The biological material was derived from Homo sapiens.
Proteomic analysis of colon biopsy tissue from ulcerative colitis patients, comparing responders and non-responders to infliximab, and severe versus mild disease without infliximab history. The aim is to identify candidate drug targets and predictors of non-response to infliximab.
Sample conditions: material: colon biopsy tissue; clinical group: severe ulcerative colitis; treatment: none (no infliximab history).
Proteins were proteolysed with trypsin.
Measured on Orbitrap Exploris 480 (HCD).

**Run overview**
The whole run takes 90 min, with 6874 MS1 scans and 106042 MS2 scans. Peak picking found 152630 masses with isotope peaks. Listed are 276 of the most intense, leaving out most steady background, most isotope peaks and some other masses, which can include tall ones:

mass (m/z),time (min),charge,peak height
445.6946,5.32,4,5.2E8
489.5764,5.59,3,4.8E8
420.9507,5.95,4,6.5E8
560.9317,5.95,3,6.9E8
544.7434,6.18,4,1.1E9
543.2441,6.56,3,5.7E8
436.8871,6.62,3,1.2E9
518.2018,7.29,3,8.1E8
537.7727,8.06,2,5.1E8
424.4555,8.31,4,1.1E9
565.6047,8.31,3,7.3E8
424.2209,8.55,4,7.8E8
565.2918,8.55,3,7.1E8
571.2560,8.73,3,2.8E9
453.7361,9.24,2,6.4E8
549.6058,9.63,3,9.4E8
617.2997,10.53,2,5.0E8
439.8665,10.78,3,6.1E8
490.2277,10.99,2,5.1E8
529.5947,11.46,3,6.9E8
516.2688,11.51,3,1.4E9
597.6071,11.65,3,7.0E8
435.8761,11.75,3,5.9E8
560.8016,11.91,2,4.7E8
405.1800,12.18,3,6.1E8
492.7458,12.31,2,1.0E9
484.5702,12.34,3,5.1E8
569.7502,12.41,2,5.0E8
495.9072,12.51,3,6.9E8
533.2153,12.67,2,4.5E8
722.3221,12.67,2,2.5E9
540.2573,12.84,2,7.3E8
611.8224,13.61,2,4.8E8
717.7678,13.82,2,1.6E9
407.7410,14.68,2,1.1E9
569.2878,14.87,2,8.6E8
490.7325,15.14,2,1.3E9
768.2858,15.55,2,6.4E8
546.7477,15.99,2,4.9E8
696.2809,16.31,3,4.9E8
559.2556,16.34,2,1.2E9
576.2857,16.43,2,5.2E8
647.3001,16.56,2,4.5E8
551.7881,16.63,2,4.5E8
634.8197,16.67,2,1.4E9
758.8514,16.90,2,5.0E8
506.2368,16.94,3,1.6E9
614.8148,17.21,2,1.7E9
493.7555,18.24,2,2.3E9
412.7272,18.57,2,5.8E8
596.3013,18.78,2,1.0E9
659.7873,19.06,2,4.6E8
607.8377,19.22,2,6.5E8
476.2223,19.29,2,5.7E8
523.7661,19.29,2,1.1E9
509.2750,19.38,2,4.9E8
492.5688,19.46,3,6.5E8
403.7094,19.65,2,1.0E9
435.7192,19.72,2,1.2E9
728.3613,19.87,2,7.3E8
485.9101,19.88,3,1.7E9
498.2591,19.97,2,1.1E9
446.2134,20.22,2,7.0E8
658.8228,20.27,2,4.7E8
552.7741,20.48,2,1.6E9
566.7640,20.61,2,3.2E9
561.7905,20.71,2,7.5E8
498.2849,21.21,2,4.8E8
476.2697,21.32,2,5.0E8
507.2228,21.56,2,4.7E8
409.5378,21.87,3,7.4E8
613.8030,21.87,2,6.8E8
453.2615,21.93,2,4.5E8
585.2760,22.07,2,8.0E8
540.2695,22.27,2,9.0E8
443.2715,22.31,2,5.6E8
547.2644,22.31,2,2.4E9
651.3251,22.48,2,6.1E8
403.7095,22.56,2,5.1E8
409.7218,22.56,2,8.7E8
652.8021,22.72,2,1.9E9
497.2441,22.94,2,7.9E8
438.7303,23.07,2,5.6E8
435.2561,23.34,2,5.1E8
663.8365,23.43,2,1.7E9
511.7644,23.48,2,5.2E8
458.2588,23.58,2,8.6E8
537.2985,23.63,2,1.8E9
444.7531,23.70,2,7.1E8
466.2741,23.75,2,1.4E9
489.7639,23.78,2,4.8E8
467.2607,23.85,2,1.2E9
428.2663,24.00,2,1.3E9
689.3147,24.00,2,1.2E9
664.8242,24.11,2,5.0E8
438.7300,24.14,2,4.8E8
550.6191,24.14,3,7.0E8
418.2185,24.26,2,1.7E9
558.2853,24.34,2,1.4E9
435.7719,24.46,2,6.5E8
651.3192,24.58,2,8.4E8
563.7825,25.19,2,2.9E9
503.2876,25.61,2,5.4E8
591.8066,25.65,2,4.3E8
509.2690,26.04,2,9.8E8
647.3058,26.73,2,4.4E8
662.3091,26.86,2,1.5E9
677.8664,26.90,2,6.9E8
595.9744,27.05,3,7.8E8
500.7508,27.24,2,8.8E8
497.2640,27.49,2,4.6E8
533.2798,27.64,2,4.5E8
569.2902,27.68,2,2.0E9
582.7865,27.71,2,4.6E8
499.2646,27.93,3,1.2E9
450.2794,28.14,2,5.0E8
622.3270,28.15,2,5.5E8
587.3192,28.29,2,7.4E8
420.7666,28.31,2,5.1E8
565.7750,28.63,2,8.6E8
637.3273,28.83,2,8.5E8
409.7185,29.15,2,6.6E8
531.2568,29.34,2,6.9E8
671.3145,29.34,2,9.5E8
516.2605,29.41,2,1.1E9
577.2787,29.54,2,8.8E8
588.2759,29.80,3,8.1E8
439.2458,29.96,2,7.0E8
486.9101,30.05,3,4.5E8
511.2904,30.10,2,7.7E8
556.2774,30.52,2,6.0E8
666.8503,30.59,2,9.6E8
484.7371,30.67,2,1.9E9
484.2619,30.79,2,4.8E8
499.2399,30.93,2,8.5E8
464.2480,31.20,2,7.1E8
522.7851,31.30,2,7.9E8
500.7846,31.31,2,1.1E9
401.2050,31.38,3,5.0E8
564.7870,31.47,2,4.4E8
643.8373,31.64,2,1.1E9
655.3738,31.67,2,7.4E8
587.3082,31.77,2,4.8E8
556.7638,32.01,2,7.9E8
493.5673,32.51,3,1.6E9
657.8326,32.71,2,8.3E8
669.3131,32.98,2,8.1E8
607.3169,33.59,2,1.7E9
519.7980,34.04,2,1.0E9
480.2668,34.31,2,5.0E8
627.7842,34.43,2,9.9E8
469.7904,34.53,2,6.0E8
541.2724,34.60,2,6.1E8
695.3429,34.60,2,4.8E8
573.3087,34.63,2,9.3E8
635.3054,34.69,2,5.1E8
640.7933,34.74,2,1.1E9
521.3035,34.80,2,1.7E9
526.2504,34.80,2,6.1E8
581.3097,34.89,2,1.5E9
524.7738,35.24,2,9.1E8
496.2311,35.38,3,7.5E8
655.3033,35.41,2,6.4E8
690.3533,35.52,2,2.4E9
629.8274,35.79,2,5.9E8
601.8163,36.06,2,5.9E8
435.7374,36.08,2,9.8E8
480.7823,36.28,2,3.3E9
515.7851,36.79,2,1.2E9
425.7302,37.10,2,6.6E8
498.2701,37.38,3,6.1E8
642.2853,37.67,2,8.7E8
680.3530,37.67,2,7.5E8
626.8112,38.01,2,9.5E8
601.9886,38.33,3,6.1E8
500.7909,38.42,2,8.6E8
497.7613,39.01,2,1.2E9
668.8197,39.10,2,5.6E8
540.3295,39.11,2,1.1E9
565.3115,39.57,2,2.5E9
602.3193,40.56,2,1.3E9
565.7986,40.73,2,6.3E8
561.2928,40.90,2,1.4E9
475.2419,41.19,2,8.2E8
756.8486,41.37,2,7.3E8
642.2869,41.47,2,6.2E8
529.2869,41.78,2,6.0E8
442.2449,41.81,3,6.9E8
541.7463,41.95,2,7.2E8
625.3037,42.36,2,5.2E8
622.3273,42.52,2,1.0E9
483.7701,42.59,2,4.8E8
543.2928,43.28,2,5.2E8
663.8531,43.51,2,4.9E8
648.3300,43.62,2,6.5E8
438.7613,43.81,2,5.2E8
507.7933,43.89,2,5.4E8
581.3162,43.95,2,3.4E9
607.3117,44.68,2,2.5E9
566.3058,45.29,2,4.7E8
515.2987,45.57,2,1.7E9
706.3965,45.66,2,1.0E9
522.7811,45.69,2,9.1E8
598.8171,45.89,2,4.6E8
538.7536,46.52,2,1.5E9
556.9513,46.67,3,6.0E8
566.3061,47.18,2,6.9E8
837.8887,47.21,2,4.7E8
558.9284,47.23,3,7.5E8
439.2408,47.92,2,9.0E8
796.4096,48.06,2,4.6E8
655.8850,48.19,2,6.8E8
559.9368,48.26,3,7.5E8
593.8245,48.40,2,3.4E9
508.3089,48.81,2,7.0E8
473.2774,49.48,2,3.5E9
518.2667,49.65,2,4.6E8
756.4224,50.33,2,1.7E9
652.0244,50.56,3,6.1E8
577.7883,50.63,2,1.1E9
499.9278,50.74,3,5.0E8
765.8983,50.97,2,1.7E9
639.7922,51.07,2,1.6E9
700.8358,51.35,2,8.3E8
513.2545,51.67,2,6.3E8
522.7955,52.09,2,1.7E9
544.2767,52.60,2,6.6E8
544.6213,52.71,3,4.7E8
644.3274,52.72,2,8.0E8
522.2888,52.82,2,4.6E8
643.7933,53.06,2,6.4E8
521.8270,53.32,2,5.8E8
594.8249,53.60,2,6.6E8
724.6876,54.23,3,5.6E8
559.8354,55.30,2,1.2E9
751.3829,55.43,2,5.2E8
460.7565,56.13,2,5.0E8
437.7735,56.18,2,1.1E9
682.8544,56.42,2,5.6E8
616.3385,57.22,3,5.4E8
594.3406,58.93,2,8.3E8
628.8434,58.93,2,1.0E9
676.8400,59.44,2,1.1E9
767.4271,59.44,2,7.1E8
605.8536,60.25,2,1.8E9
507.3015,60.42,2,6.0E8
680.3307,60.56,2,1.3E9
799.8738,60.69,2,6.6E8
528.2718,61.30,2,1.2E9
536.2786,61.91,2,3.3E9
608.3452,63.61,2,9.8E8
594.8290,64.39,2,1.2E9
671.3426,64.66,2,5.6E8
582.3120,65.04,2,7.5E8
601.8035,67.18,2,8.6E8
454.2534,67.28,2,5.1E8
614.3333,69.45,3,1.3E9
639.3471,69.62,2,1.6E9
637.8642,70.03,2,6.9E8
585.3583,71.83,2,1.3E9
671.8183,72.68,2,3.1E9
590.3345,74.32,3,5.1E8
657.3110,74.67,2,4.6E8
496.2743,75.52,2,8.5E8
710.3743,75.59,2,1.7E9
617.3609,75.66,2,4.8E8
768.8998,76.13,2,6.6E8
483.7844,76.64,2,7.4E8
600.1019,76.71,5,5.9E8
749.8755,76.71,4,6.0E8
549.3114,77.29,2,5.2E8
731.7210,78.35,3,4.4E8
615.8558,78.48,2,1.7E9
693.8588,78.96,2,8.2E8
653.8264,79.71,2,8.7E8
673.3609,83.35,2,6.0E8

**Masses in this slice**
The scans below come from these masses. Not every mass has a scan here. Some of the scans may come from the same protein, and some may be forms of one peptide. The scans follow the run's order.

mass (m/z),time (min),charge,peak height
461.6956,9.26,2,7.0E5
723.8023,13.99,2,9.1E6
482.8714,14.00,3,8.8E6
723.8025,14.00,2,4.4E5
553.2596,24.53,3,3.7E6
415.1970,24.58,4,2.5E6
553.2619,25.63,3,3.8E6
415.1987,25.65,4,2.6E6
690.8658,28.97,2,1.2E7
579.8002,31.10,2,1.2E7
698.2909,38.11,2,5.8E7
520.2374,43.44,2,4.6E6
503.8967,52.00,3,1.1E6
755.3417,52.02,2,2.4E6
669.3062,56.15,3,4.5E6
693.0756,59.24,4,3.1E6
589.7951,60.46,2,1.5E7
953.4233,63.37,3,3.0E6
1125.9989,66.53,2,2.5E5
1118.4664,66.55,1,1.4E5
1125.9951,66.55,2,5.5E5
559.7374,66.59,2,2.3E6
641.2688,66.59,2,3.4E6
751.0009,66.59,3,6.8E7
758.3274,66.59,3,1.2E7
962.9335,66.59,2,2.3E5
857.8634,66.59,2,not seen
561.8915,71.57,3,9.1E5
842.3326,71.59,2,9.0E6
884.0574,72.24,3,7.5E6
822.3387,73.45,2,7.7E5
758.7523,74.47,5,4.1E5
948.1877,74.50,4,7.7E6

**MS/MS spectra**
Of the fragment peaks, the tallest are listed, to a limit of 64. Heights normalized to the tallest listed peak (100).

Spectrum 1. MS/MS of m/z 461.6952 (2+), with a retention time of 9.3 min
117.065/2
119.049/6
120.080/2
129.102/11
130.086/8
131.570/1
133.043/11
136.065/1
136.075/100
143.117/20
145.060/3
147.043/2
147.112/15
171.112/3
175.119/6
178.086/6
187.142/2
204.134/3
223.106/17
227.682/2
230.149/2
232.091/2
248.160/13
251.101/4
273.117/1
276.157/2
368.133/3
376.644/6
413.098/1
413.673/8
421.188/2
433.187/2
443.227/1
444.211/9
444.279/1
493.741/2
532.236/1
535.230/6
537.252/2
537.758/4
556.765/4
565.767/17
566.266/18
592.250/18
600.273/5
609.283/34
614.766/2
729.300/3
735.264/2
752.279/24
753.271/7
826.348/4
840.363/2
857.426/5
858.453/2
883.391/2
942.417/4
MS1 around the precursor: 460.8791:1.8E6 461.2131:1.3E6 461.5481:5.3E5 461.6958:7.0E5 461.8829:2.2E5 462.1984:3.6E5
Fragment ions: imm. C(cam) at 133.043, a2 at 143.117, b2 at 171.112, y1 at 175.119, y2-NH3 at 273.117, y6-NH3 2+ at 368.133, y6 2+ at 376.644, y3 at 421.188, y7 2+ at 433.187, y4 at 535.230, y5 at 592.250, y6-NH3 at 735.264, y6 at 752.279
Peptide: GLC(+57.02)GNMDR, very strong, 99%
Protein: IgGFc-binding protein (FCGBP, Q9Y6R7)

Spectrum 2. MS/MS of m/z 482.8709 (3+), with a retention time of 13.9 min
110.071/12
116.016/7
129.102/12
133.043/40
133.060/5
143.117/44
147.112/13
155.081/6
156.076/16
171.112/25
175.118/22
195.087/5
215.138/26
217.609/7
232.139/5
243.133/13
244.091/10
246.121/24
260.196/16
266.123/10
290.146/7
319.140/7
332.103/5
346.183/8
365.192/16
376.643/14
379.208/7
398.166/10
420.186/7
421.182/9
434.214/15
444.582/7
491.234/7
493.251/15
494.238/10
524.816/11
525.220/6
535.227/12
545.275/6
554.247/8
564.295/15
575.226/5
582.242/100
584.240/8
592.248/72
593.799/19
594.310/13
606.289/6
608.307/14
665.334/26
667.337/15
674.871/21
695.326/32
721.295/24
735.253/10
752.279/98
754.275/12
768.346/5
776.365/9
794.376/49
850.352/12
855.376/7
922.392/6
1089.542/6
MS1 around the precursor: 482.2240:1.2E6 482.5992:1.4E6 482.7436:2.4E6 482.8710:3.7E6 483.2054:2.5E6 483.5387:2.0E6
Compared with scan 1, this peptide measures about 524.22 Da heavier. Shared peaks include that scan's y1, y3, y4, y5, y6 and y6 2+. Moved by the same mass: scan 1's b2 to 695.326 (b7 here).
Fragment ions: imm. H at 110.071, imm. C(cam) at 133.043, internal AV-CO at 143.117, internal AV at 171.112, y1 at 175.118, b2 at 195.087, b3 at 266.123, y2 at 290.146, internal C(+57.02)GN at 332.103, b4 at 365.192, y6 2+ at 376.643, y3 at 421.182, b5 at 525.220, y4 at 535.227, a6 at 554.247, y5-NH3 at 575.226, b6 at 582.242, y5 at 592.248, b7 at 695.326, y6-NH3 at 735.253, y6 at 752.279
Peptide: HGAVC(+57.02)GLC(+57.02)GNMDR, very strong, 99%
Protein: IgGFc-binding protein (FCGBP, Q9Y6R7)

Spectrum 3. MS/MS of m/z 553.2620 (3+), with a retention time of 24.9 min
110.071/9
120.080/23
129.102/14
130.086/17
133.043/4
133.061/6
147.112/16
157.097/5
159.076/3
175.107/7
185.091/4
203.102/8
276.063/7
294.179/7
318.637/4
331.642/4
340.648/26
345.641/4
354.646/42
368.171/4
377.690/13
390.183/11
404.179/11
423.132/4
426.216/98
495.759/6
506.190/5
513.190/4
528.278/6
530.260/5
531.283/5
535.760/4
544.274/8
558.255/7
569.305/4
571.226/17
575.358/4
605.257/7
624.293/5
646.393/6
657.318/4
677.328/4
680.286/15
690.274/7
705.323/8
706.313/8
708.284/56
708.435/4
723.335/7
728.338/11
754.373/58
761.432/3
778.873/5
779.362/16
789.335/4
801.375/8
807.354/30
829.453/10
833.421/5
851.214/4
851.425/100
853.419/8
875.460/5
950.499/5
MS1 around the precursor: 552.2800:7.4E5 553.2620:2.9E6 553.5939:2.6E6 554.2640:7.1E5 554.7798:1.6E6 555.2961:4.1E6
Fragment ions: imm. H at 110.071, imm. F at 120.080, y1-H2O at 129.102, y1-NH3 at 130.086, imm. C(cam) at 133.043, y1 at 147.112, a2 at 175.107, b2-H2O at 185.091, b2 at 203.102, y2 at 294.179, b6-H2O 2+ at 345.641, b6 2+ at 354.646, y6 2+ at 377.690, b7 2+ at 404.179, y7 2+ at 426.216, internal C(+57.02)HAH at 506.190, y4 at 528.278, y9-NH3 2+ at 535.760, y9 2+ at 544.274, internal PPESF at 558.255, b5 at 571.226, y5 at 657.318, a6 at 680.286, b6-H2O at 690.274, internal PPESFF at 705.323, b6 at 708.284, y12 2+ at 728.338, y6 at 754.373, a7 at 779.362, b7-H2O at 789.335, b7 at 807.354, y7-H2O at 833.421, y7 at 851.425, y8 at 950.499
Peptide: TTC(+57.02)HAHVPPESFFK, very strong, 99%
Protein: IgGFc-binding protein (FCGBP, Q9Y6R7)

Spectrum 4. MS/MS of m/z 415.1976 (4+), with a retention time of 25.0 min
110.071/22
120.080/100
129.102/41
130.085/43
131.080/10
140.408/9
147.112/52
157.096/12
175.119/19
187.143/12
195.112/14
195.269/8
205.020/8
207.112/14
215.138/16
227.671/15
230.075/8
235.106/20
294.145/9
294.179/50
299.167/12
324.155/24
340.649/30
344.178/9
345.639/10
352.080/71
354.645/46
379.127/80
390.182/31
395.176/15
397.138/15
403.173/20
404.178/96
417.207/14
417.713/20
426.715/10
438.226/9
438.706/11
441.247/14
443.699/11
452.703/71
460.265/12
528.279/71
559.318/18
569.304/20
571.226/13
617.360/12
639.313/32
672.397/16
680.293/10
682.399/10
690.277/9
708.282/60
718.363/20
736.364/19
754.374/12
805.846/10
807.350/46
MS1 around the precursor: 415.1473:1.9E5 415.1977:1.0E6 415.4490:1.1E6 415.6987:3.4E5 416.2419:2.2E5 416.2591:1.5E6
Same neutral mass as scan 3, in a different charge state and at about the same time. The peaks in common include that scan's b6, b6 2+, b7, b7 2+, y1, y2, y4 and y6.
Fragment ions: imm. H at 110.071, imm. F at 120.080, y1-H2O at 129.102, y1-NH3 at 130.085, y1 at 147.112, internal PP at 195.112, internal SF-CO at 207.112, internal SF at 235.106, y2 at 294.179, internal PPE at 324.155, b6-H2O 2+ at 345.639, b6 2+ at 354.645, b7-H2O 2+ at 395.176, b7 2+ at 404.178, y7-H2O 2+ at 417.207, y3 at 441.247, b8-H2O 2+ at 443.699, b8 2+ at 452.703, y4 at 528.279, b5 at 571.226, y5-H2O at 639.313, a6 at 680.293, b6-H2O at 690.277, b6 at 708.282, y6-H2O at 736.364, y6 at 754.374, b7 at 807.350
Peptide: TTC(+57.02)HAHVPPESFFK, very strong, 99%
Protein: IgGFc-binding protein (FCGBP, Q9Y6R7)

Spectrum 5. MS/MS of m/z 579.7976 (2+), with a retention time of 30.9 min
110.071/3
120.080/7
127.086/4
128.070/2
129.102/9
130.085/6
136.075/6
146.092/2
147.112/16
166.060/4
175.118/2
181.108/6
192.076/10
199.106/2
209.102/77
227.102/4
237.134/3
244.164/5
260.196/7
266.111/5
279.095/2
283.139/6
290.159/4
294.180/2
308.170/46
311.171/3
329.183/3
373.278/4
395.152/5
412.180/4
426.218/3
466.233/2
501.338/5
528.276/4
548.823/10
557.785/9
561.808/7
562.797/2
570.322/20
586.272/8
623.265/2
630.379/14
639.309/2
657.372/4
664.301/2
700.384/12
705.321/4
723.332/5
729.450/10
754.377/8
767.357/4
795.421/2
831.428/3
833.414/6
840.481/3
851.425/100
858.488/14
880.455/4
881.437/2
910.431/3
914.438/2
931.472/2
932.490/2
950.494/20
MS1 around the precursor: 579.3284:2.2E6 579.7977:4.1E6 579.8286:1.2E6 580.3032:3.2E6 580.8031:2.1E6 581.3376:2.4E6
Against scan 4, this peptide measures about 499.18 Da lighter. Recurring here: scan 4's y1, y2, y4 and y6. Moved by the same mass: scan 4's b6 to 209.102 (b2 here), b7 to 308.170 (b3 here).
Fragment ions: imm. H at 110.071, imm. F at 120.080, y1-H2O at 129.102, y1-NH3 at 130.085, y1 at 147.112, a2 at 181.108, internal PE-CO at 199.106, b2 at 209.102, internal PE at 227.102, internal HV at 237.134, b3-H2O at 290.159, y2 at 294.180, b3 at 308.170, y7 2+ at 426.218, y4 at 528.276, y5-H2O at 639.309, internal PPESFF at 705.321, y6 at 754.377, y7-H2O at 833.414, y7 at 851.425, y8-H2O at 932.490, y8 at 950.494
Peptide: AHVPPESFFK, very strong, 99%
Protein: IgGFc-binding protein (FCGBP, Q9Y6R7)

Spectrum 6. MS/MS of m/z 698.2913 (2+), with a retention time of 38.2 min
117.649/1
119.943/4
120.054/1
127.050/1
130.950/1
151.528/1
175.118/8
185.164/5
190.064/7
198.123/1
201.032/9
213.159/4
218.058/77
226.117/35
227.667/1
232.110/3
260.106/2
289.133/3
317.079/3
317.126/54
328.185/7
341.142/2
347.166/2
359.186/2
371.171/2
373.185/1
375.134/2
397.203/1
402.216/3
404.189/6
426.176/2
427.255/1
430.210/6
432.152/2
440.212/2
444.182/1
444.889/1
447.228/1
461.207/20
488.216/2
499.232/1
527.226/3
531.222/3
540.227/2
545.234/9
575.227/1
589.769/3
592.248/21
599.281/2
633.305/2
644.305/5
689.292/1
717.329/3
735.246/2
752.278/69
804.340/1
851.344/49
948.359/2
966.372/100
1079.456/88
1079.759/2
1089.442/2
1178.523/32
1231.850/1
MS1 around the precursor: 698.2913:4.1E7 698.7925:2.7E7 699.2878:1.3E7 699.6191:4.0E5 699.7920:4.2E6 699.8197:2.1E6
Fragment ions: y1 at 175.118, internal VL-CO at 185.164, a2 at 190.064, internal VL at 213.159, b2 at 218.058, internal C(+57.02)V-CO at 232.110, internal C(+57.02)V at 260.106, a3 at 289.133, b3 at 317.126, internal VLD at 328.185, y3 at 347.166, internal DVC(+57.02) at 375.134, a4 at 402.216, y4 at 404.189, y8 2+ at 426.176, internal VLDV at 427.255, b4 at 430.210, y5-NH3 at 444.182, y5 at 461.207, internal C(+57.02)VLD at 488.216, b5-H2O at 527.226, y10-H2O 2+ at 531.222, y10 2+ at 540.227, b5 at 545.234, y6-NH3 at 575.227, y11 2+ at 589.769, y6 at 592.248, b6 at 644.305, p-H2O 2+ at 689.292, y7-NH3 at 735.246, y7 at 752.278, b7 at 804.340, y8 at 851.344, y9-H2O at 948.359, y9 at 966.372, y10 at 1079.456, y11 at 1178.523
Peptide: GC(+57.02)VLDVC(+57.02)MGGGDR, very strong, 99%
Protein: IgGFc-binding protein (FCGBP, Q9Y6R7)

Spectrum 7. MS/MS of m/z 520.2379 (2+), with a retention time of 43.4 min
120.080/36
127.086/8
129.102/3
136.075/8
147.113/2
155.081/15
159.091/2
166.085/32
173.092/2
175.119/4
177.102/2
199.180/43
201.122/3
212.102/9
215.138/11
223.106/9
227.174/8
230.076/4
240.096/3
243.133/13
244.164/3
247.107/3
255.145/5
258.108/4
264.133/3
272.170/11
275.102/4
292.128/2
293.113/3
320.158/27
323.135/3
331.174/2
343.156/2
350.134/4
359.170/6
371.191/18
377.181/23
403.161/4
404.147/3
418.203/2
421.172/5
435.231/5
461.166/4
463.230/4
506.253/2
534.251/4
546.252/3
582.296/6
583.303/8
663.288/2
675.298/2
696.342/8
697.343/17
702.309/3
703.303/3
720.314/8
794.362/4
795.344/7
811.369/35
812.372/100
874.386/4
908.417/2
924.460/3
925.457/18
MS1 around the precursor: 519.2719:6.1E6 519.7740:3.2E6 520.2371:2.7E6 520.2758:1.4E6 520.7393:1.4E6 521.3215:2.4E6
Fragment ions: imm. F at 120.080, imm. Y at 136.075, y1 at 166.085, internal GPG at 212.102, a2 at 215.138, y2 at 223.106, b2 at 243.133, y3 at 320.158, internal YEG at 350.134, y4-H2O at 359.170, b3 at 371.191, y4 at 377.181, internal EQY-H2O at 403.161, internal EQY at 421.172, b4 at 534.251, b5 at 663.288, b6-H2O at 702.309, b6 at 720.314, b8 at 874.386
Peptide: LEQYEGPGF, very strong, 99%
Protein: IgGFc-binding protein (FCGBP, Q9Y6R7)

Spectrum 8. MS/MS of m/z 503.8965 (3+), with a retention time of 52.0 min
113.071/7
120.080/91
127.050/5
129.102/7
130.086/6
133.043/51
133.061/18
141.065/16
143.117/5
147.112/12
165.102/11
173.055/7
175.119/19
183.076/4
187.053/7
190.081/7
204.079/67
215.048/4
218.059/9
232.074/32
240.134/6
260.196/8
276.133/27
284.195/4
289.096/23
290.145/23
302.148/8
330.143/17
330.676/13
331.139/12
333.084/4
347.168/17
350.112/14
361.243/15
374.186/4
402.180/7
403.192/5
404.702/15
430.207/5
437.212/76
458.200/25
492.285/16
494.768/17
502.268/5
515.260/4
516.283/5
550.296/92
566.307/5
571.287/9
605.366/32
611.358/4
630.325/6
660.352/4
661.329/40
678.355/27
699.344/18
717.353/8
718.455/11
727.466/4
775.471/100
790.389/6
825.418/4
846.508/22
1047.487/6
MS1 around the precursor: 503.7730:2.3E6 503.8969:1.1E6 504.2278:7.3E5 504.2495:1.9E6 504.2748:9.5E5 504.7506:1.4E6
Fragment ions: imm. C(cam) at 133.043, y1 at 133.061, y2-NH3 at 173.055, y2 at 190.081, y3-NH3 at 333.084, y3 at 350.112, b5 at 502.268, b7 at 630.325, b8-H2O at 699.344, b8 at 717.353, b11 at 1047.487
Peptide: VPAAYAGSLC(+57.02)GLC(+57.02)GN, strong, 90%
Protein: IgGFc-binding protein (FCGBP, Q9Y6R7)

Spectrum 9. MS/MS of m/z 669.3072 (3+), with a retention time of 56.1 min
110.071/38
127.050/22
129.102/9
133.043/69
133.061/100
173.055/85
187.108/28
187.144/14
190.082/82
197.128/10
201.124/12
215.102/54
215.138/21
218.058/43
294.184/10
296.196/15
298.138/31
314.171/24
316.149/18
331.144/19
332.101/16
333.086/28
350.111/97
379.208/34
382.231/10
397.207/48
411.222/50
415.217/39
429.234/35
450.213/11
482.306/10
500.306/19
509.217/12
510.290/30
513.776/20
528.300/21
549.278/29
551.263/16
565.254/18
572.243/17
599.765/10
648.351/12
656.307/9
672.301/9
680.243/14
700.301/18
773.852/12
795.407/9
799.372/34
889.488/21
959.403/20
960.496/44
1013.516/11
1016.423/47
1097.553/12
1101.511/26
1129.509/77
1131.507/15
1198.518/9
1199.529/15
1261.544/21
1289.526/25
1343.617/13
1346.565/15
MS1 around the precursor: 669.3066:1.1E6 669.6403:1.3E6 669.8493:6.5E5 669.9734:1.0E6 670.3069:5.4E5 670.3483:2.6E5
Fragment ions: imm. H at 110.071, imm. C(cam) at 133.043, y1 at 133.061, y2-NH3 at 173.055, a2 at 187.108, y2 at 190.082, b2 at 215.102, internal DVT-H2O at 298.138, b3 at 314.171, internal DVT at 316.149, internal AVC(+57.02) at 331.144, y3-H2O at 332.101, y3-NH3 at 333.086, y3 at 350.111, b4-H2O at 397.207, b4 at 415.217, internal DVTL at 429.234, a5 at 500.306, b5-H2O at 510.290, b5 at 528.300, internal PSSYH at 572.243, y6 at 680.243
Peptide: VDVTLPSSYHGAVC(+57.02)GLC(+57.02)GN, strong, 90%
Protein: IgGFc-binding protein (FCGBP, Q9Y6R7)

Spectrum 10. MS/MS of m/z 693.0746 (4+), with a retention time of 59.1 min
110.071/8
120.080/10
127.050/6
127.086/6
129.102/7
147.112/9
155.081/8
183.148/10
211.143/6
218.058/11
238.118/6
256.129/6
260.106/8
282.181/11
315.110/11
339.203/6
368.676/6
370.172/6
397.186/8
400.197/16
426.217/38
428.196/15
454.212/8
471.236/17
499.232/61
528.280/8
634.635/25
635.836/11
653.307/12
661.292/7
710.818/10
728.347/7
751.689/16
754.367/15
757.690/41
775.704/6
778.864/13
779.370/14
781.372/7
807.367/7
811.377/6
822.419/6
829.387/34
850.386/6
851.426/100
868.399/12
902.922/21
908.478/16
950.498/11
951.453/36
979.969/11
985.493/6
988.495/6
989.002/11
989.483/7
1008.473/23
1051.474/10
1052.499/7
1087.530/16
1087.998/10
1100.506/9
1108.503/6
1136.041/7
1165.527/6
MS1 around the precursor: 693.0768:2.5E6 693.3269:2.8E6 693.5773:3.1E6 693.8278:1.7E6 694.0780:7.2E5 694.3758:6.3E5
Against scan 3, the neutral mass is about 1111.51 Da heavier. Shared peaks include that scan's y1, y4, y7, y7 2+, y8 and y12 2+.
Fragment ions: imm. H at 110.071, imm. F at 120.080, internal GP-CO at 127.086, y1-H2O at 129.102, y1 at 147.112, internal GP at 155.081, internal PL-CO at 183.148, internal PL at 211.143, b2 at 218.058, y4-NH3 2+ at 256.129, internal PLA at 282.181, b3 at 315.110, internal GPLA at 339.203, internal PGTGG at 370.172, a4 at 400.197, y7 2+ at 426.217, b4 at 428.196, a5 at 471.236, b5 at 499.232, y4 at 528.280, y16 3+ at 634.635, b7 at 653.307, y12 2+ at 728.347, b8 at 754.367, y21 3+ at 757.690, y13 2+ at 778.864, y13 2+ isotope at 779.370, y22 3+ at 781.372, b9 at 811.377, y14 2+ at 829.387, b10-H2O at 850.386, y7 at 851.426, b10 at 868.399, y15 2+ at 902.922, y8 at 950.498, y16 2+ at 951.453, y17 2+ at 979.969, b20 2+ at 1008.473, y21 2+ at 1136.041
Peptide: C(+57.02)GPLAPGTGGPFTTC(+57.02)HAHVPPESFFK, very strong, 99%
Protein: IgGFc-binding protein (FCGBP, Q9Y6R7)

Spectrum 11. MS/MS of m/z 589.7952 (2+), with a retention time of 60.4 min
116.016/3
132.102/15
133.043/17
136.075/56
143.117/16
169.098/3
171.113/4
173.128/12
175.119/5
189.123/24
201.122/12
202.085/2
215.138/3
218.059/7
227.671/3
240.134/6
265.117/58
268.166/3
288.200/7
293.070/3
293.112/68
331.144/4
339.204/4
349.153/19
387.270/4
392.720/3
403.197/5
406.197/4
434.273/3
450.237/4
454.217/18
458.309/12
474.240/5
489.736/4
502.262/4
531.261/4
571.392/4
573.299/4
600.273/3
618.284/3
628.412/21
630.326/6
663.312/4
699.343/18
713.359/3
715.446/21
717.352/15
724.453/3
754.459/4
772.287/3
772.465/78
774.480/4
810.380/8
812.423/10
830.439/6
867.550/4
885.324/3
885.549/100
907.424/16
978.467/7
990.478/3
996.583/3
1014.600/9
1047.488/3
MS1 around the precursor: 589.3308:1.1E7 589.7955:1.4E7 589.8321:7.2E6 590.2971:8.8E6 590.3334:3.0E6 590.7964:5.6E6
Relative to scan 8, this peptide measures about 331.09 Da lighter. The peaks in common include scan 8's b5, b7, b8 and b11.
Fragment ions: y1 at 132.102, imm. C(cam) at 133.043, imm. Y at 136.075, y2-H2O at 171.113, y2 at 189.123, internal PAA at 240.134, b3 at 268.166, y3-H2O at 331.144, b4 at 339.204, y3 at 349.153, internal PAAY at 403.197, b5 at 502.262, y5-H2O at 531.261, b6 at 573.299, b7 at 630.326, b8-H2O at 699.343, b8 at 717.352, b9-H2O at 812.423, b9 at 830.439, b10 at 990.478, b11 at 1047.488
Peptide: VPAAYAGSLC(+57.02)GL, very strong, 99%
Protein: IgGFc-binding protein (FCGBP, Q9Y6R7)

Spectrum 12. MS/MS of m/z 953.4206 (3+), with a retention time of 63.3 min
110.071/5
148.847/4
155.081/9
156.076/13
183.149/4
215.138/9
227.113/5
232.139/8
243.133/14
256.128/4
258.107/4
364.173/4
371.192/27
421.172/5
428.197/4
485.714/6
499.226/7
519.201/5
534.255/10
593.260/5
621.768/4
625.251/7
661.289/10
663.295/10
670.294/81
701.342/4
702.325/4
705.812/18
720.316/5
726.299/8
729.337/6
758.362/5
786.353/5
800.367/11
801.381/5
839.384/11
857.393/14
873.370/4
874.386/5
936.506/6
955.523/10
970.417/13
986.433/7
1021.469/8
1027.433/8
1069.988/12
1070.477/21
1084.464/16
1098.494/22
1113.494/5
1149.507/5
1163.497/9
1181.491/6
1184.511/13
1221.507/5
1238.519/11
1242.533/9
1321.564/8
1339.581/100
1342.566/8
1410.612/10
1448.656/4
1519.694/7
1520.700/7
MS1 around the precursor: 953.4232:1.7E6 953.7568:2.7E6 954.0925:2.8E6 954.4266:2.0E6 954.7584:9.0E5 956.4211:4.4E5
Relative to scan 7, this peptide measures about 1818.78 Da heavier. Recurring here: that scan's b2, b3, b4, b5, b6 and b8.
Fragment ions: imm. H at 110.071, internal GP at 155.081, y1 at 156.076, a2 at 215.138, y2 at 227.113, b2 at 243.133, internal PGT at 256.128, internal EQ at 258.107, y3 at 364.173, b3 at 371.192, internal EQY at 421.172, internal C(+57.02)GPL at 428.197, y8 2+ at 485.714, internal PGFC(+57.02)G at 519.201, b4 at 534.255, y11 2+ at 593.260, y12 2+ at 621.768, y5 at 625.251, y13-H2O 2+ at 661.289, b5 at 663.295, y13 2+ at 670.294, y14 2+ at 705.812, b6 at 720.316, y6 at 726.299, y17 2+ at 839.384, y7 at 873.370, b8 at 874.386, y8 at 970.417, b9 at 1021.469, y9 at 1027.433, y21 2+ at 1069.988, y10 at 1084.464, y22 2+ at 1098.494, b10-H2O at 1163.497, b10 at 1181.491, b11-NH3 at 1221.507, b11 at 1238.519, y12 at 1242.533, y13-H2O at 1321.564, y13 at 1339.581, y14 at 1410.612, b13 at 1448.656, b14 at 1519.694, b14 isotope at 1520.700
Peptide: LEQYEGPGFC(+57.02)GPLAPGTGGPFTTC(+57.02)HAH, very strong, 99%
Protein: IgGFc-binding protein (FCGBP, Q9Y6R7)

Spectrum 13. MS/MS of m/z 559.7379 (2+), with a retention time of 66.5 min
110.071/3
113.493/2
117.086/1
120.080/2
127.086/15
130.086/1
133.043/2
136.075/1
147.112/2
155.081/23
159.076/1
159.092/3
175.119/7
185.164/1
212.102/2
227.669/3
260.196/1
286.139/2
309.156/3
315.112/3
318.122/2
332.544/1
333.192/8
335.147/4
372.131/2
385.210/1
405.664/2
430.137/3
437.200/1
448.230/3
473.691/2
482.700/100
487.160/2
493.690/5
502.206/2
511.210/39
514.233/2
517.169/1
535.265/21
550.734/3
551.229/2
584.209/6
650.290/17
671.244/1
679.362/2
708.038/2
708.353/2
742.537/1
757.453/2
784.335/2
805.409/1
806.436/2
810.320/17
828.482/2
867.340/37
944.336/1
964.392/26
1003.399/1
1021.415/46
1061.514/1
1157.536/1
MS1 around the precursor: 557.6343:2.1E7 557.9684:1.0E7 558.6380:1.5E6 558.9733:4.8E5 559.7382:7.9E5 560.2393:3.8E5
Fragment ions: a2 at 127.086, imm. C(cam) at 133.043, b2 at 155.081, y1 at 175.119, internal GPG at 212.102, b4 at 309.156, internal PGC(+57.02) at 315.112, y2-NH3 at 318.122, y2 at 335.147, internal GPGC(+57.02) at 372.131, y6 2+ at 405.664, internal PGC(+57.02)D at 430.137, y3 at 448.230, y8-H2O 2+ at 473.691, y8 2+ at 482.700, y9-H2O 2+ at 502.206, y9 2+ at 511.210, internal PGC(+57.02)DS at 517.169, y4 at 535.265, p-H2O 2+ at 550.734, p-NH3 2+ at 551.229, b6 at 584.209, y5 at 650.290, b7 at 671.244, b8 at 784.335, y6 at 810.320, y7 at 867.340, y8 at 964.392, y9-H2O at 1003.399, y9 at 1021.415
Peptide: PGPGC(+57.02)DSLC(+57.02)R, very strong, 99%
Protein: IgGFc-binding protein (FCGBP, Q9Y6R7)

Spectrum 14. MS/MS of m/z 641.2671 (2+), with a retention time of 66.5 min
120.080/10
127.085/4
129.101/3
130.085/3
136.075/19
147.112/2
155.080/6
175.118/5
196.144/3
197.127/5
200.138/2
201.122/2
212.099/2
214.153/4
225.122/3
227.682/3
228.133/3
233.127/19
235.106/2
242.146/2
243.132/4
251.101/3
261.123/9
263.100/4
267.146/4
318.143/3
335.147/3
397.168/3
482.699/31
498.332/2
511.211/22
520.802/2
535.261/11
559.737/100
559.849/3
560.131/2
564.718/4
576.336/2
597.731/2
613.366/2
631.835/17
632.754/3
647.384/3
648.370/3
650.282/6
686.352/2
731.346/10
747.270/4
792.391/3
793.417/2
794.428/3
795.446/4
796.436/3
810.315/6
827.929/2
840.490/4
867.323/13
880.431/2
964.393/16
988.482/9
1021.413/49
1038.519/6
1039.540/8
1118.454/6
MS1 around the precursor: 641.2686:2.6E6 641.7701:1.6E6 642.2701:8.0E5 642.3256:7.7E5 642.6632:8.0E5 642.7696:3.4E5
Relative to scan 13, this peptide measures about 163.06 Da heavier. The two peak together, so the shorter may have broken off the longer in the ion source. Shared peaks include that scan's y2, y4, y5, y6, y8, y8 2+, y9 and y9 2+. Moved by the same mass: that scan's b2 to 318.143 (b3 here), b6 to 747.270 (b7 here).
Fragment ions: internal PG-CO at 127.085, imm. Y at 136.075, internal PG at 155.080, y1 at 175.118, internal SL at 201.122, a2 at 233.127, b2 at 261.123, b3 at 318.143, y2 at 335.147, y8 2+ at 482.699, y9 2+ at 511.211, y4 at 535.261, y10 2+ at 559.737, p-NH3 2+ at 632.754, y5 at 650.282, b7 at 747.270, y6 at 810.315, y8 at 964.393, y9 at 1021.413, y10 at 1118.454
Peptide: YPGPGC(+57.02)DSLC(+57.02)R, very strong, 99%
Protein: IgGFc-binding protein (FCGBP, Q9Y6R7)

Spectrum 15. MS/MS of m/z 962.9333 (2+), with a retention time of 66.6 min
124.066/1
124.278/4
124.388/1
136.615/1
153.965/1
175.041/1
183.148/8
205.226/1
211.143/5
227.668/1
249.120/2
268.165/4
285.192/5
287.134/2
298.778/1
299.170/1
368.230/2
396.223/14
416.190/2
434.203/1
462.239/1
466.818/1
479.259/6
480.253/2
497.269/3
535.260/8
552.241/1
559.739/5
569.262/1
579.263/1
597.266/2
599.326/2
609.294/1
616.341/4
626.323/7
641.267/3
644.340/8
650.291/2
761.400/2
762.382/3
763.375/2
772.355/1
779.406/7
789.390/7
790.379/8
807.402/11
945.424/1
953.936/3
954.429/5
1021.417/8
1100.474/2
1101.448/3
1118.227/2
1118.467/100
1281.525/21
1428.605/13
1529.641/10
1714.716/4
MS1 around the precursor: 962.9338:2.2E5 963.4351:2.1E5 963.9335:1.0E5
Against scan 14, this peptide measures about 643.33 Da heavier. The two peak together, so the shorter may have broken off the longer in the ion source. Recurring here: scan 14's y4, y5, y9, y10 and y10 2+.
Fragment ions: a2 at 183.148, b2 at 211.143, internal TF at 249.120, b3 at 268.165, internal GQT at 287.134, internal LGQ at 299.170, a4 at 368.230, b4 at 396.223, internal GQTF at 434.203, b5-H2O at 479.259, b5 at 497.269, y4 at 535.260, y10 2+ at 559.739, a6 at 616.341, b6-H2O at 626.323, y11 2+ at 641.267, b6 at 644.340, y5 at 650.291, a7 at 779.406, b7-H2O at 789.390, b7-NH3 at 790.379, b7 at 807.402, p-H2O 2+ at 953.936, p-NH3 2+ at 954.429, y9 at 1021.417, y10-H2O at 1100.474, y10-NH3 at 1101.448, y10 at 1118.467, y11 at 1281.525, y12 at 1428.605, y13 at 1529.641, y15 at 1714.716
Peptide: PLGQTFYPGPGC(+57.02)DSLC(+57.02)R, very strong, 99%
Protein: IgGFc-binding protein (FCGBP, Q9Y6R7)

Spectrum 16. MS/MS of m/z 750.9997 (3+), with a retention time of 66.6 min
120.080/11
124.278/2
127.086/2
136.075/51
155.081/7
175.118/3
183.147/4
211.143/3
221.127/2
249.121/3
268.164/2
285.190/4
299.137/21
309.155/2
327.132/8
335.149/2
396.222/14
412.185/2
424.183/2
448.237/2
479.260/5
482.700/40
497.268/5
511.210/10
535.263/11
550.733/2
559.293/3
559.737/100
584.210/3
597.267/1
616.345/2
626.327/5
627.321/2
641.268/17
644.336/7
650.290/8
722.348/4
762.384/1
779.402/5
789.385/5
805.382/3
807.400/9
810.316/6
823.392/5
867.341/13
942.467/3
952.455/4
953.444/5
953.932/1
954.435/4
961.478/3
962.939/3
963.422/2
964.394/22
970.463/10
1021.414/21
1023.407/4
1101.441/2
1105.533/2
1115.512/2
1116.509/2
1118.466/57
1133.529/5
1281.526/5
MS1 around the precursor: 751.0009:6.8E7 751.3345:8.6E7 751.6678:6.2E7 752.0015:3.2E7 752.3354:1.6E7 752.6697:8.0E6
Relative to scan 15, this peptide measures about 326.13 Da heavier. The two peak together, so the shorter may have broken off the longer in the ion source. Shared peaks include that scan's y4, y5, y9, y10, y10 2+, y11 and y11 2+. Moved by the same mass: that scan's b4 to 722.348 (b6 here), b5 to 823.392 (b7 here), b6 to 970.463 (b8 here), b7 to 1133.529 (b9 here).
Fragment ions: imm. F at 120.080, internal PG-CO at 127.086, imm. Y at 136.075, internal PG at 155.081, y1 at 175.118, internal PL-CO at 183.147, internal PL at 211.143, internal TF-CO at 221.127, internal TF at 249.121, internal PLG at 268.164, a2 at 299.137, internal PGPG at 309.155, b2 at 327.132, y2 at 335.149, internal PLGQ at 396.222, internal TFY at 412.185, b3 at 424.183, y8 2+ at 482.700, internal PLGQT at 497.268, y9 2+ at 511.210, y4 at 535.263, y10-H2O 2+ at 550.733, y10 2+ at 559.737, internal PGPGC(+57.02)D at 584.210, y11 2+ at 641.268, internal PLGQTF at 644.336, y5 at 650.290, b6 at 722.348, b7-H2O at 805.382, y6 at 810.316, b7 at 823.392, y7 at 867.341, a8 at 942.467, b8-H2O at 952.455, b8-NH3 at 953.444, y17-H2O 2+ at 953.932, y17 2+ at 962.939, y8 at 964.394, b8 at 970.463, y9 at 1021.414, y10-NH3 at 1101.441, a9 at 1105.533, b9-H2O at 1115.512, b9-H2O isotope at 1116.509, y10 at 1118.466, b9 at 1133.529, y11 at 1281.526
Peptide: YYPLGQTFYPGPGC(+57.02)DSLC(+57.02)R, very strong, 99%
Protein: IgGFc-binding protein (FCGBP, Q9Y6R7)

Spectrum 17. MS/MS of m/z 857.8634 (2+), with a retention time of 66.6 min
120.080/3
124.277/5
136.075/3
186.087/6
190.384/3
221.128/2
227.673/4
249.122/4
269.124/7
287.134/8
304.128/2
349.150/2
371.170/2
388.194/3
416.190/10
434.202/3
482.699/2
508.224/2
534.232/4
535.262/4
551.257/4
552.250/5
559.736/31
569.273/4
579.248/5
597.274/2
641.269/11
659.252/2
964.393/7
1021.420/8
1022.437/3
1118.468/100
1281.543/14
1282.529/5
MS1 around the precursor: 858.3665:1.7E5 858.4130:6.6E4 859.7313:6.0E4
Relative to scan 15, the neutral mass is about 210.14 Da lighter. Shared peaks include that scan's y4, y9, y10, y10 2+, y11 and y11 2+. Moved by the same mass: scan 15's b4 to 186.087 (b2 here), b5 to 287.134 (b3 here), b6 to 434.202 (b4 here), b7 to 597.274 (b5 here).
Fragment ions: imm. F at 120.080, imm. Y at 136.075, b2 at 186.087, internal TF-CO at 221.128, internal TF at 249.122, b3-H2O at 269.124, b3 at 287.134, b4-H2O at 416.190, b4 at 434.202, y8 2+ at 482.699, y4 at 535.262, y10 2+ at 559.736, a5 at 569.273, b5-H2O at 579.248, b5 at 597.274, y11 2+ at 641.269, y8 at 964.393, y9 at 1021.420, y10 at 1118.468, y11 at 1281.543
Peptide: GQTFYPGPGC(+57.02)DSLC(+57.02)R, very strong, 99%
Protein: IgGFc-binding protein (FCGBP, Q9Y6R7)

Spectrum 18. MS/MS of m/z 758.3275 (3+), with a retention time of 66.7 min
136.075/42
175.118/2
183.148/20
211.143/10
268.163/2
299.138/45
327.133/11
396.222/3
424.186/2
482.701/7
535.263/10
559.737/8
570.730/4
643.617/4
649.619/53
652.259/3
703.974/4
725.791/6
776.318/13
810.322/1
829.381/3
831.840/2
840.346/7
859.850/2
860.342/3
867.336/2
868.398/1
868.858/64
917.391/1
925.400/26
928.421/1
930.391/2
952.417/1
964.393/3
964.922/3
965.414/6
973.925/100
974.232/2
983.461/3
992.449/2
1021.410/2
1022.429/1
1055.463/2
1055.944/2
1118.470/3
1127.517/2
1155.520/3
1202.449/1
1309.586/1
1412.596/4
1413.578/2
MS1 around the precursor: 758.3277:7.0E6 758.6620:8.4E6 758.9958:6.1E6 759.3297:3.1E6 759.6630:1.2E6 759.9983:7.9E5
Fragment ions: no ion series assigned
Peptide: none found

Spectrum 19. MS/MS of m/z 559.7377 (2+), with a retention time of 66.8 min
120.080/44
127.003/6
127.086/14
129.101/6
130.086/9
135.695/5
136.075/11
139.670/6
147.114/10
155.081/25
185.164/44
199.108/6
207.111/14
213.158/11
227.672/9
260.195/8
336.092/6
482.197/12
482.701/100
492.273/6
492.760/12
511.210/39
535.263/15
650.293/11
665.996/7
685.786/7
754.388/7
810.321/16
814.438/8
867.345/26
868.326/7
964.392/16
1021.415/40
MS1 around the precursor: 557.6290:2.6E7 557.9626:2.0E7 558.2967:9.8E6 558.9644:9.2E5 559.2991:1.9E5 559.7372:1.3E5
Same precursor as scan 13 and at about the same time. Recurring here: that scan's y4, y5, y6, y7, y8, y8 2+, y9 and y9 2+.
Fragment ions: a2 at 127.086, b2 at 155.081, y8 2+ at 482.701, y9 2+ at 511.210, y4 at 535.263, y5 at 650.293, y6 at 810.321, y7 at 867.345, y8 at 964.392, y9 at 1021.415
Peptide: PGPGC(+57.02)DSLC(+57.02)R, very strong, 99%
Protein: IgGFc-binding protein (FCGBP, Q9Y6R7)

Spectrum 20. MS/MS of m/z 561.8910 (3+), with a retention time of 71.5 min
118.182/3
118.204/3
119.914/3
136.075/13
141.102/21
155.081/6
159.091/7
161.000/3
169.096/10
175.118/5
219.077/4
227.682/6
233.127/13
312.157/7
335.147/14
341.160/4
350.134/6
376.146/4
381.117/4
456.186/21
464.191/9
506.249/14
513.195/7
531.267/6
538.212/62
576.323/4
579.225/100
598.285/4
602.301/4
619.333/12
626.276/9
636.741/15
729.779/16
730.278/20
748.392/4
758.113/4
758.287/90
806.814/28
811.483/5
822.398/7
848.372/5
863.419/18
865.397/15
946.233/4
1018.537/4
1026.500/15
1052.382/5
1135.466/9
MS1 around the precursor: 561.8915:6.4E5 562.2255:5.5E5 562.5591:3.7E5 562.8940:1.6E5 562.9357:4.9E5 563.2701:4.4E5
Fragment ions: a2 at 141.102, internal PG at 155.081, imm. W at 159.091, b2 at 169.096, y1 at 175.118, y2 at 335.147, internal PGW at 341.160, internal GWD(+21.98) at 381.117, y3 at 464.191, y12 3+ at 538.212, y9 2+ at 636.741, y10 2+ at 729.779, y10 2+ isotope at 730.278, y11 2+ at 758.287, y12 2+ at 806.814, y8 at 1135.466
Peptide: APGWDPLC(+57.02)WDEC(+57.02)R and a sodium ion in place of a proton (+21.982 Da), position not fixed by the fragments, strong, 90%
Protein: IgGFc-binding protein (FCGBP, Q9Y6R7)

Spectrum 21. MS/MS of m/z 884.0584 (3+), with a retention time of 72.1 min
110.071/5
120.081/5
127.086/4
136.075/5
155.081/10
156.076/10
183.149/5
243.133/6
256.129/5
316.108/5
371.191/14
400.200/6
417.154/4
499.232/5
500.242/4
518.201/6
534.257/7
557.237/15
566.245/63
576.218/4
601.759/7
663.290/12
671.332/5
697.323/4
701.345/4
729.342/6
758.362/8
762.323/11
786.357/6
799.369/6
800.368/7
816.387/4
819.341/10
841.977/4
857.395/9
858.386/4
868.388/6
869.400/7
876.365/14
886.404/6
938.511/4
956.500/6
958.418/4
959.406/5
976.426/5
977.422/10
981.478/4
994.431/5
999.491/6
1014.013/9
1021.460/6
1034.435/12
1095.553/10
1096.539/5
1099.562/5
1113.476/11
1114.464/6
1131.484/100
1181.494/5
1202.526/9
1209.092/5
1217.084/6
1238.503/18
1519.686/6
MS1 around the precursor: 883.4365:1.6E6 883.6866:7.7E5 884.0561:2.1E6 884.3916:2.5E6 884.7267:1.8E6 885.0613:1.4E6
Against scan 12, the neutral mass is about 208.09 Da lighter. The peaks in common include scan 12's b3, b4, b5, b9, b10, b11, b14 and y1. Moved by the same mass: scan 12's y5 to 417.154 (y3 here), y6 to 518.201 (y4 here), y8 to 762.323 (y6 here), y9 to 819.341 (y7 here), y10 to 876.365 (y8 here).
Fragment ions: imm. H at 110.071, imm. F at 120.081, internal GP-CO at 127.086, imm. Y at 136.075, internal GP at 155.081, y1 at 156.076, b2 at 243.133, internal PGT at 256.129, y2 at 316.108, b3 at 371.191, y3 at 417.154, y4 at 518.201, b4 at 534.257, y11-H2O 2+ at 557.237, y11 2+ at 566.245, y12 2+ at 601.759, b5 at 663.290, y6 at 762.323, b7-H2O at 799.369, y7 at 819.341, y8 at 876.365, y9-H2O at 959.406, y9 at 977.422, y20 2+ at 994.431, b9 at 1021.460, y10 at 1034.435, y11-H2O at 1113.476, y11 at 1131.484, b10 at 1181.494, y12 at 1202.526, b11 at 1238.503, b14 at 1519.686
Peptide: LEQYEGPGFC(+57.02)GPLAPGTGGPFTTC(+57.02)H, very strong, 99%
Protein: IgGFc-binding protein (FCGBP, Q9Y6R7)

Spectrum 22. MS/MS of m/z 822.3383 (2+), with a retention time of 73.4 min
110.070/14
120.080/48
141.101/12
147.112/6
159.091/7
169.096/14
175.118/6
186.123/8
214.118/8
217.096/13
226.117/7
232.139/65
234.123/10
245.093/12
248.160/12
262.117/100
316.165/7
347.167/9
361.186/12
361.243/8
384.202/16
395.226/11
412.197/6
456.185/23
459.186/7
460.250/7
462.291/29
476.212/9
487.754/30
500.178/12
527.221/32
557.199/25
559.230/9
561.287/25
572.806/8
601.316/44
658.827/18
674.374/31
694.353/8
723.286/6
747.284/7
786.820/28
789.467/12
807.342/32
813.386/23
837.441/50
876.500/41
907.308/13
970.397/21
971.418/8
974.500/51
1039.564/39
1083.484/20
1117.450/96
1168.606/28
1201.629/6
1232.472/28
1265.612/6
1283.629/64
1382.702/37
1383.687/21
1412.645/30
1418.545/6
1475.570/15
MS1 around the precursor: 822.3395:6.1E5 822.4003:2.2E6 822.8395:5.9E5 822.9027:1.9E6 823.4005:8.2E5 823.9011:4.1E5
Relative to scan 20, the neutral mass is about 39.99 Da lighter. Shared peaks include scan 20's b2 and y1. Shifted by that mass, divided by the ion's charge: that scan's y12 2+ to 786.820.
Fragment ions: a2 at 141.101, imm. W at 159.091, b2 at 169.096, y1 at 175.118, b3 at 226.117, a4 at 384.202, b4 at 412.197, internal PGWD at 456.185, b5 at 527.221, y8 2+ at 559.230, y5 at 747.284, y12 2+ at 786.820, y6 at 907.308, b9 at 1083.484, y8 at 1117.450, y9 at 1232.472, y10 at 1418.545, y11 at 1475.570
Peptide: APGWDPLC(+57.02)WD(-18.01)EC(+57.02)R, weak, 55%; APGWDPLC(+57.02)WDE(-18.01)C(+57.02)R, very weak, 30%
The fragments leave the site open.
Protein: IgGFc-binding protein (FCGBP, Q9Y6R7)

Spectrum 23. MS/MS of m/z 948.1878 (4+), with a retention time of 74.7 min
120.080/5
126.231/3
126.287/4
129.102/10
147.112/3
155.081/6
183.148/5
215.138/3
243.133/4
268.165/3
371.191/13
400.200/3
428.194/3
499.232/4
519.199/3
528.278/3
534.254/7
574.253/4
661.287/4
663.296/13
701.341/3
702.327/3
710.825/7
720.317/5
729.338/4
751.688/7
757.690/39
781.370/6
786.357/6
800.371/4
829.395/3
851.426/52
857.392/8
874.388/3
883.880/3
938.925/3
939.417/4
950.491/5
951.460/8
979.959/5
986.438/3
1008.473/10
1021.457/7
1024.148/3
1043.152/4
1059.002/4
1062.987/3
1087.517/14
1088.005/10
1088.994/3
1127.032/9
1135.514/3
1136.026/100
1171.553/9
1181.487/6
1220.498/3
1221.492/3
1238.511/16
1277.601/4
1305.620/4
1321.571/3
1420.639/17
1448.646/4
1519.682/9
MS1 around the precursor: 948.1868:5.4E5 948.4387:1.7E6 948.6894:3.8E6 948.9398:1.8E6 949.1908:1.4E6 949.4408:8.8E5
Relative to scan 12, this peptide measures about 931.48 Da heavier. Recurring here: that scan's b5, b6, b8, b9, b10, b11, b13 and b14. Moved by the same mass, divided by the ion's charge: scan 12's y11 2+ to 1059.002 (y19 2+ here), y13 2+ to 1136.026 (y21 2+ here), y14 2+ to 1171.553 (y22 2+ here).
Fragment ions: imm. F at 120.080, y1-H2O at 129.102, y1 at 147.112, internal GP at 155.081, a2 at 215.138, b2 at 243.133, internal GPL at 268.165, b3 at 371.191, internal C(+57.02)GPL at 428.194, internal PGFC(+57.02)G at 519.199, y4 at 528.278, b4 at 534.254, b5 at 663.296, b6 at 720.317, y21 3+ at 757.690, y22 3+ at 781.370, y14 2+ at 829.395, y7 at 851.426, b8 at 874.388, y8 at 950.491, y17 2+ at 979.959, y18 2+ at 1008.473, b9 at 1021.457, y29 3+ at 1024.148, y30 3+ at 1043.152, y19 2+ at 1059.002, y21-H2O 2+ at 1127.032, y21 2+ at 1136.026, y22 2+ at 1171.553, b10 at 1181.487, b11-H2O at 1220.498, b11-NH3 at 1221.492, b11 at 1238.511, b13 at 1448.646, b14 at 1519.682
Peptide: LEQYEGPGFC(+57.02)GPLAPGTGGPFTTC(+57.02)HAHVPPESFFK, very strong, 99%
Protein: IgGFc-binding protein (FCGBP, Q9Y6R7)

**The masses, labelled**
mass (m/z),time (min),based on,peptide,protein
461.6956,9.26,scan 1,GLC(+57.02)GNMDR,FCGBP
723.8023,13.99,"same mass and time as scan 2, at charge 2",HGAVC(+57.02)GLC(+57.02)GNMDR,FCGBP
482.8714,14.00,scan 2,HGAVC(+57.02)GLC(+57.02)GNMDR,FCGBP
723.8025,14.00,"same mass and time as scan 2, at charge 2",HGAVC(+57.02)GLC(+57.02)GNMDR,FCGBP
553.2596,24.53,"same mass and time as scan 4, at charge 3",TTC(+57.02)HAHVPPESFFK,FCGBP
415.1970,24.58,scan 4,TTC(+57.02)HAHVPPESFFK,FCGBP
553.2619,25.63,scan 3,TTC(+57.02)HAHVPPESFFK,FCGBP
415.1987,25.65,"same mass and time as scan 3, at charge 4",TTC(+57.02)HAHVPPESFFK,FCGBP
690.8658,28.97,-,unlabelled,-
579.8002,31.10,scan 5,AHVPPESFFK,FCGBP
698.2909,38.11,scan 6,GC(+57.02)VLDVC(+57.02)MGGGDR,FCGBP
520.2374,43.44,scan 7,LEQYEGPGF,FCGBP
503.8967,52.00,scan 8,VPAAYAGSLC(+57.02)GLC(+57.02)GN,FCGBP
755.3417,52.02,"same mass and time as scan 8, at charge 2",VPAAYAGSLC(+57.02)GLC(+57.02)GN,FCGBP
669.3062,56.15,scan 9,VDVTLPSSYHGAVC(+57.02)GLC(+57.02)GN,FCGBP
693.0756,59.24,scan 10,C(+57.02)GPLAPGTGGPFTTC(+57.02)HAHVPPESFFK,FCGBP
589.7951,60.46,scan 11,VPAAYAGSLC(+57.02)GL,FCGBP
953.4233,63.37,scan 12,LEQYEGPGFC(+57.02)GPLAPGTGGPFTTC(+57.02)HAH,FCGBP
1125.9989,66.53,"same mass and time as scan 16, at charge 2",YYPLGQTFYPGPGC(+57.02)DSLC(+57.02)R,FCGBP
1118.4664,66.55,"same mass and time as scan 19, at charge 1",PGPGC(+57.02)DSLC(+57.02)R,FCGBP
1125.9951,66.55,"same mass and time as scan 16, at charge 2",YYPLGQTFYPGPGC(+57.02)DSLC(+57.02)R,FCGBP
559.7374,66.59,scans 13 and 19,PGPGC(+57.02)DSLC(+57.02)R,FCGBP
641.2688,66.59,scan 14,YPGPGC(+57.02)DSLC(+57.02)R,FCGBP
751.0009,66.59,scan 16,YYPLGQTFYPGPGC(+57.02)DSLC(+57.02)R,FCGBP
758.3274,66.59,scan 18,unlabelled,-
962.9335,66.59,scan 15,PLGQTFYPGPGC(+57.02)DSLC(+57.02)R,FCGBP
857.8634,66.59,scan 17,GQTFYPGPGC(+57.02)DSLC(+57.02)R,FCGBP
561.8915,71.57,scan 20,APGWDPLC(+57.02)WDEC(+57.02)R with a sodium ion in place of a proton (+21.982 Da); the site is not settled,FCGBP
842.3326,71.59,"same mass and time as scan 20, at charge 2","APGWDPLC(+57.02)WDEC(+57.02)R and a sodium ion in place of a proton (+21.982 Da), position not fixed by the fragments",FCGBP
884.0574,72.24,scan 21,LEQYEGPGFC(+57.02)GPLAPGTGGPFTTC(+57.02)H,FCGBP
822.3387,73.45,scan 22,APGWDPLC(+57.02)WD(-18.01)EC(+57.02)R (site uncertain),FCGBP
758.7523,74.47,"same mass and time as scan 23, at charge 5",LEQYEGPGFC(+57.02)GPLAPGTGGPFTTC(+57.02)HAHVPPESFFK,FCGBP
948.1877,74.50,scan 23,LEQYEGPGFC(+57.02)GPLAPGTGGPFTTC(+57.02)HAHVPPESFFK,FCGBP

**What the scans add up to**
- Scans 1, 2, 3, 4, 5, 6, 7, 8, 9, 10, 11, 12, 13, 14, 15, 16, 17, 19, 20, 21, 22 and 23: 19 peptides of IgGFc-binding protein (FCGBP, Q9Y6R7). These scans cover residues 1799-1820, 1846-1858, 1869-1916, 2199-2213 and 2398-2416 of its 5405 residues.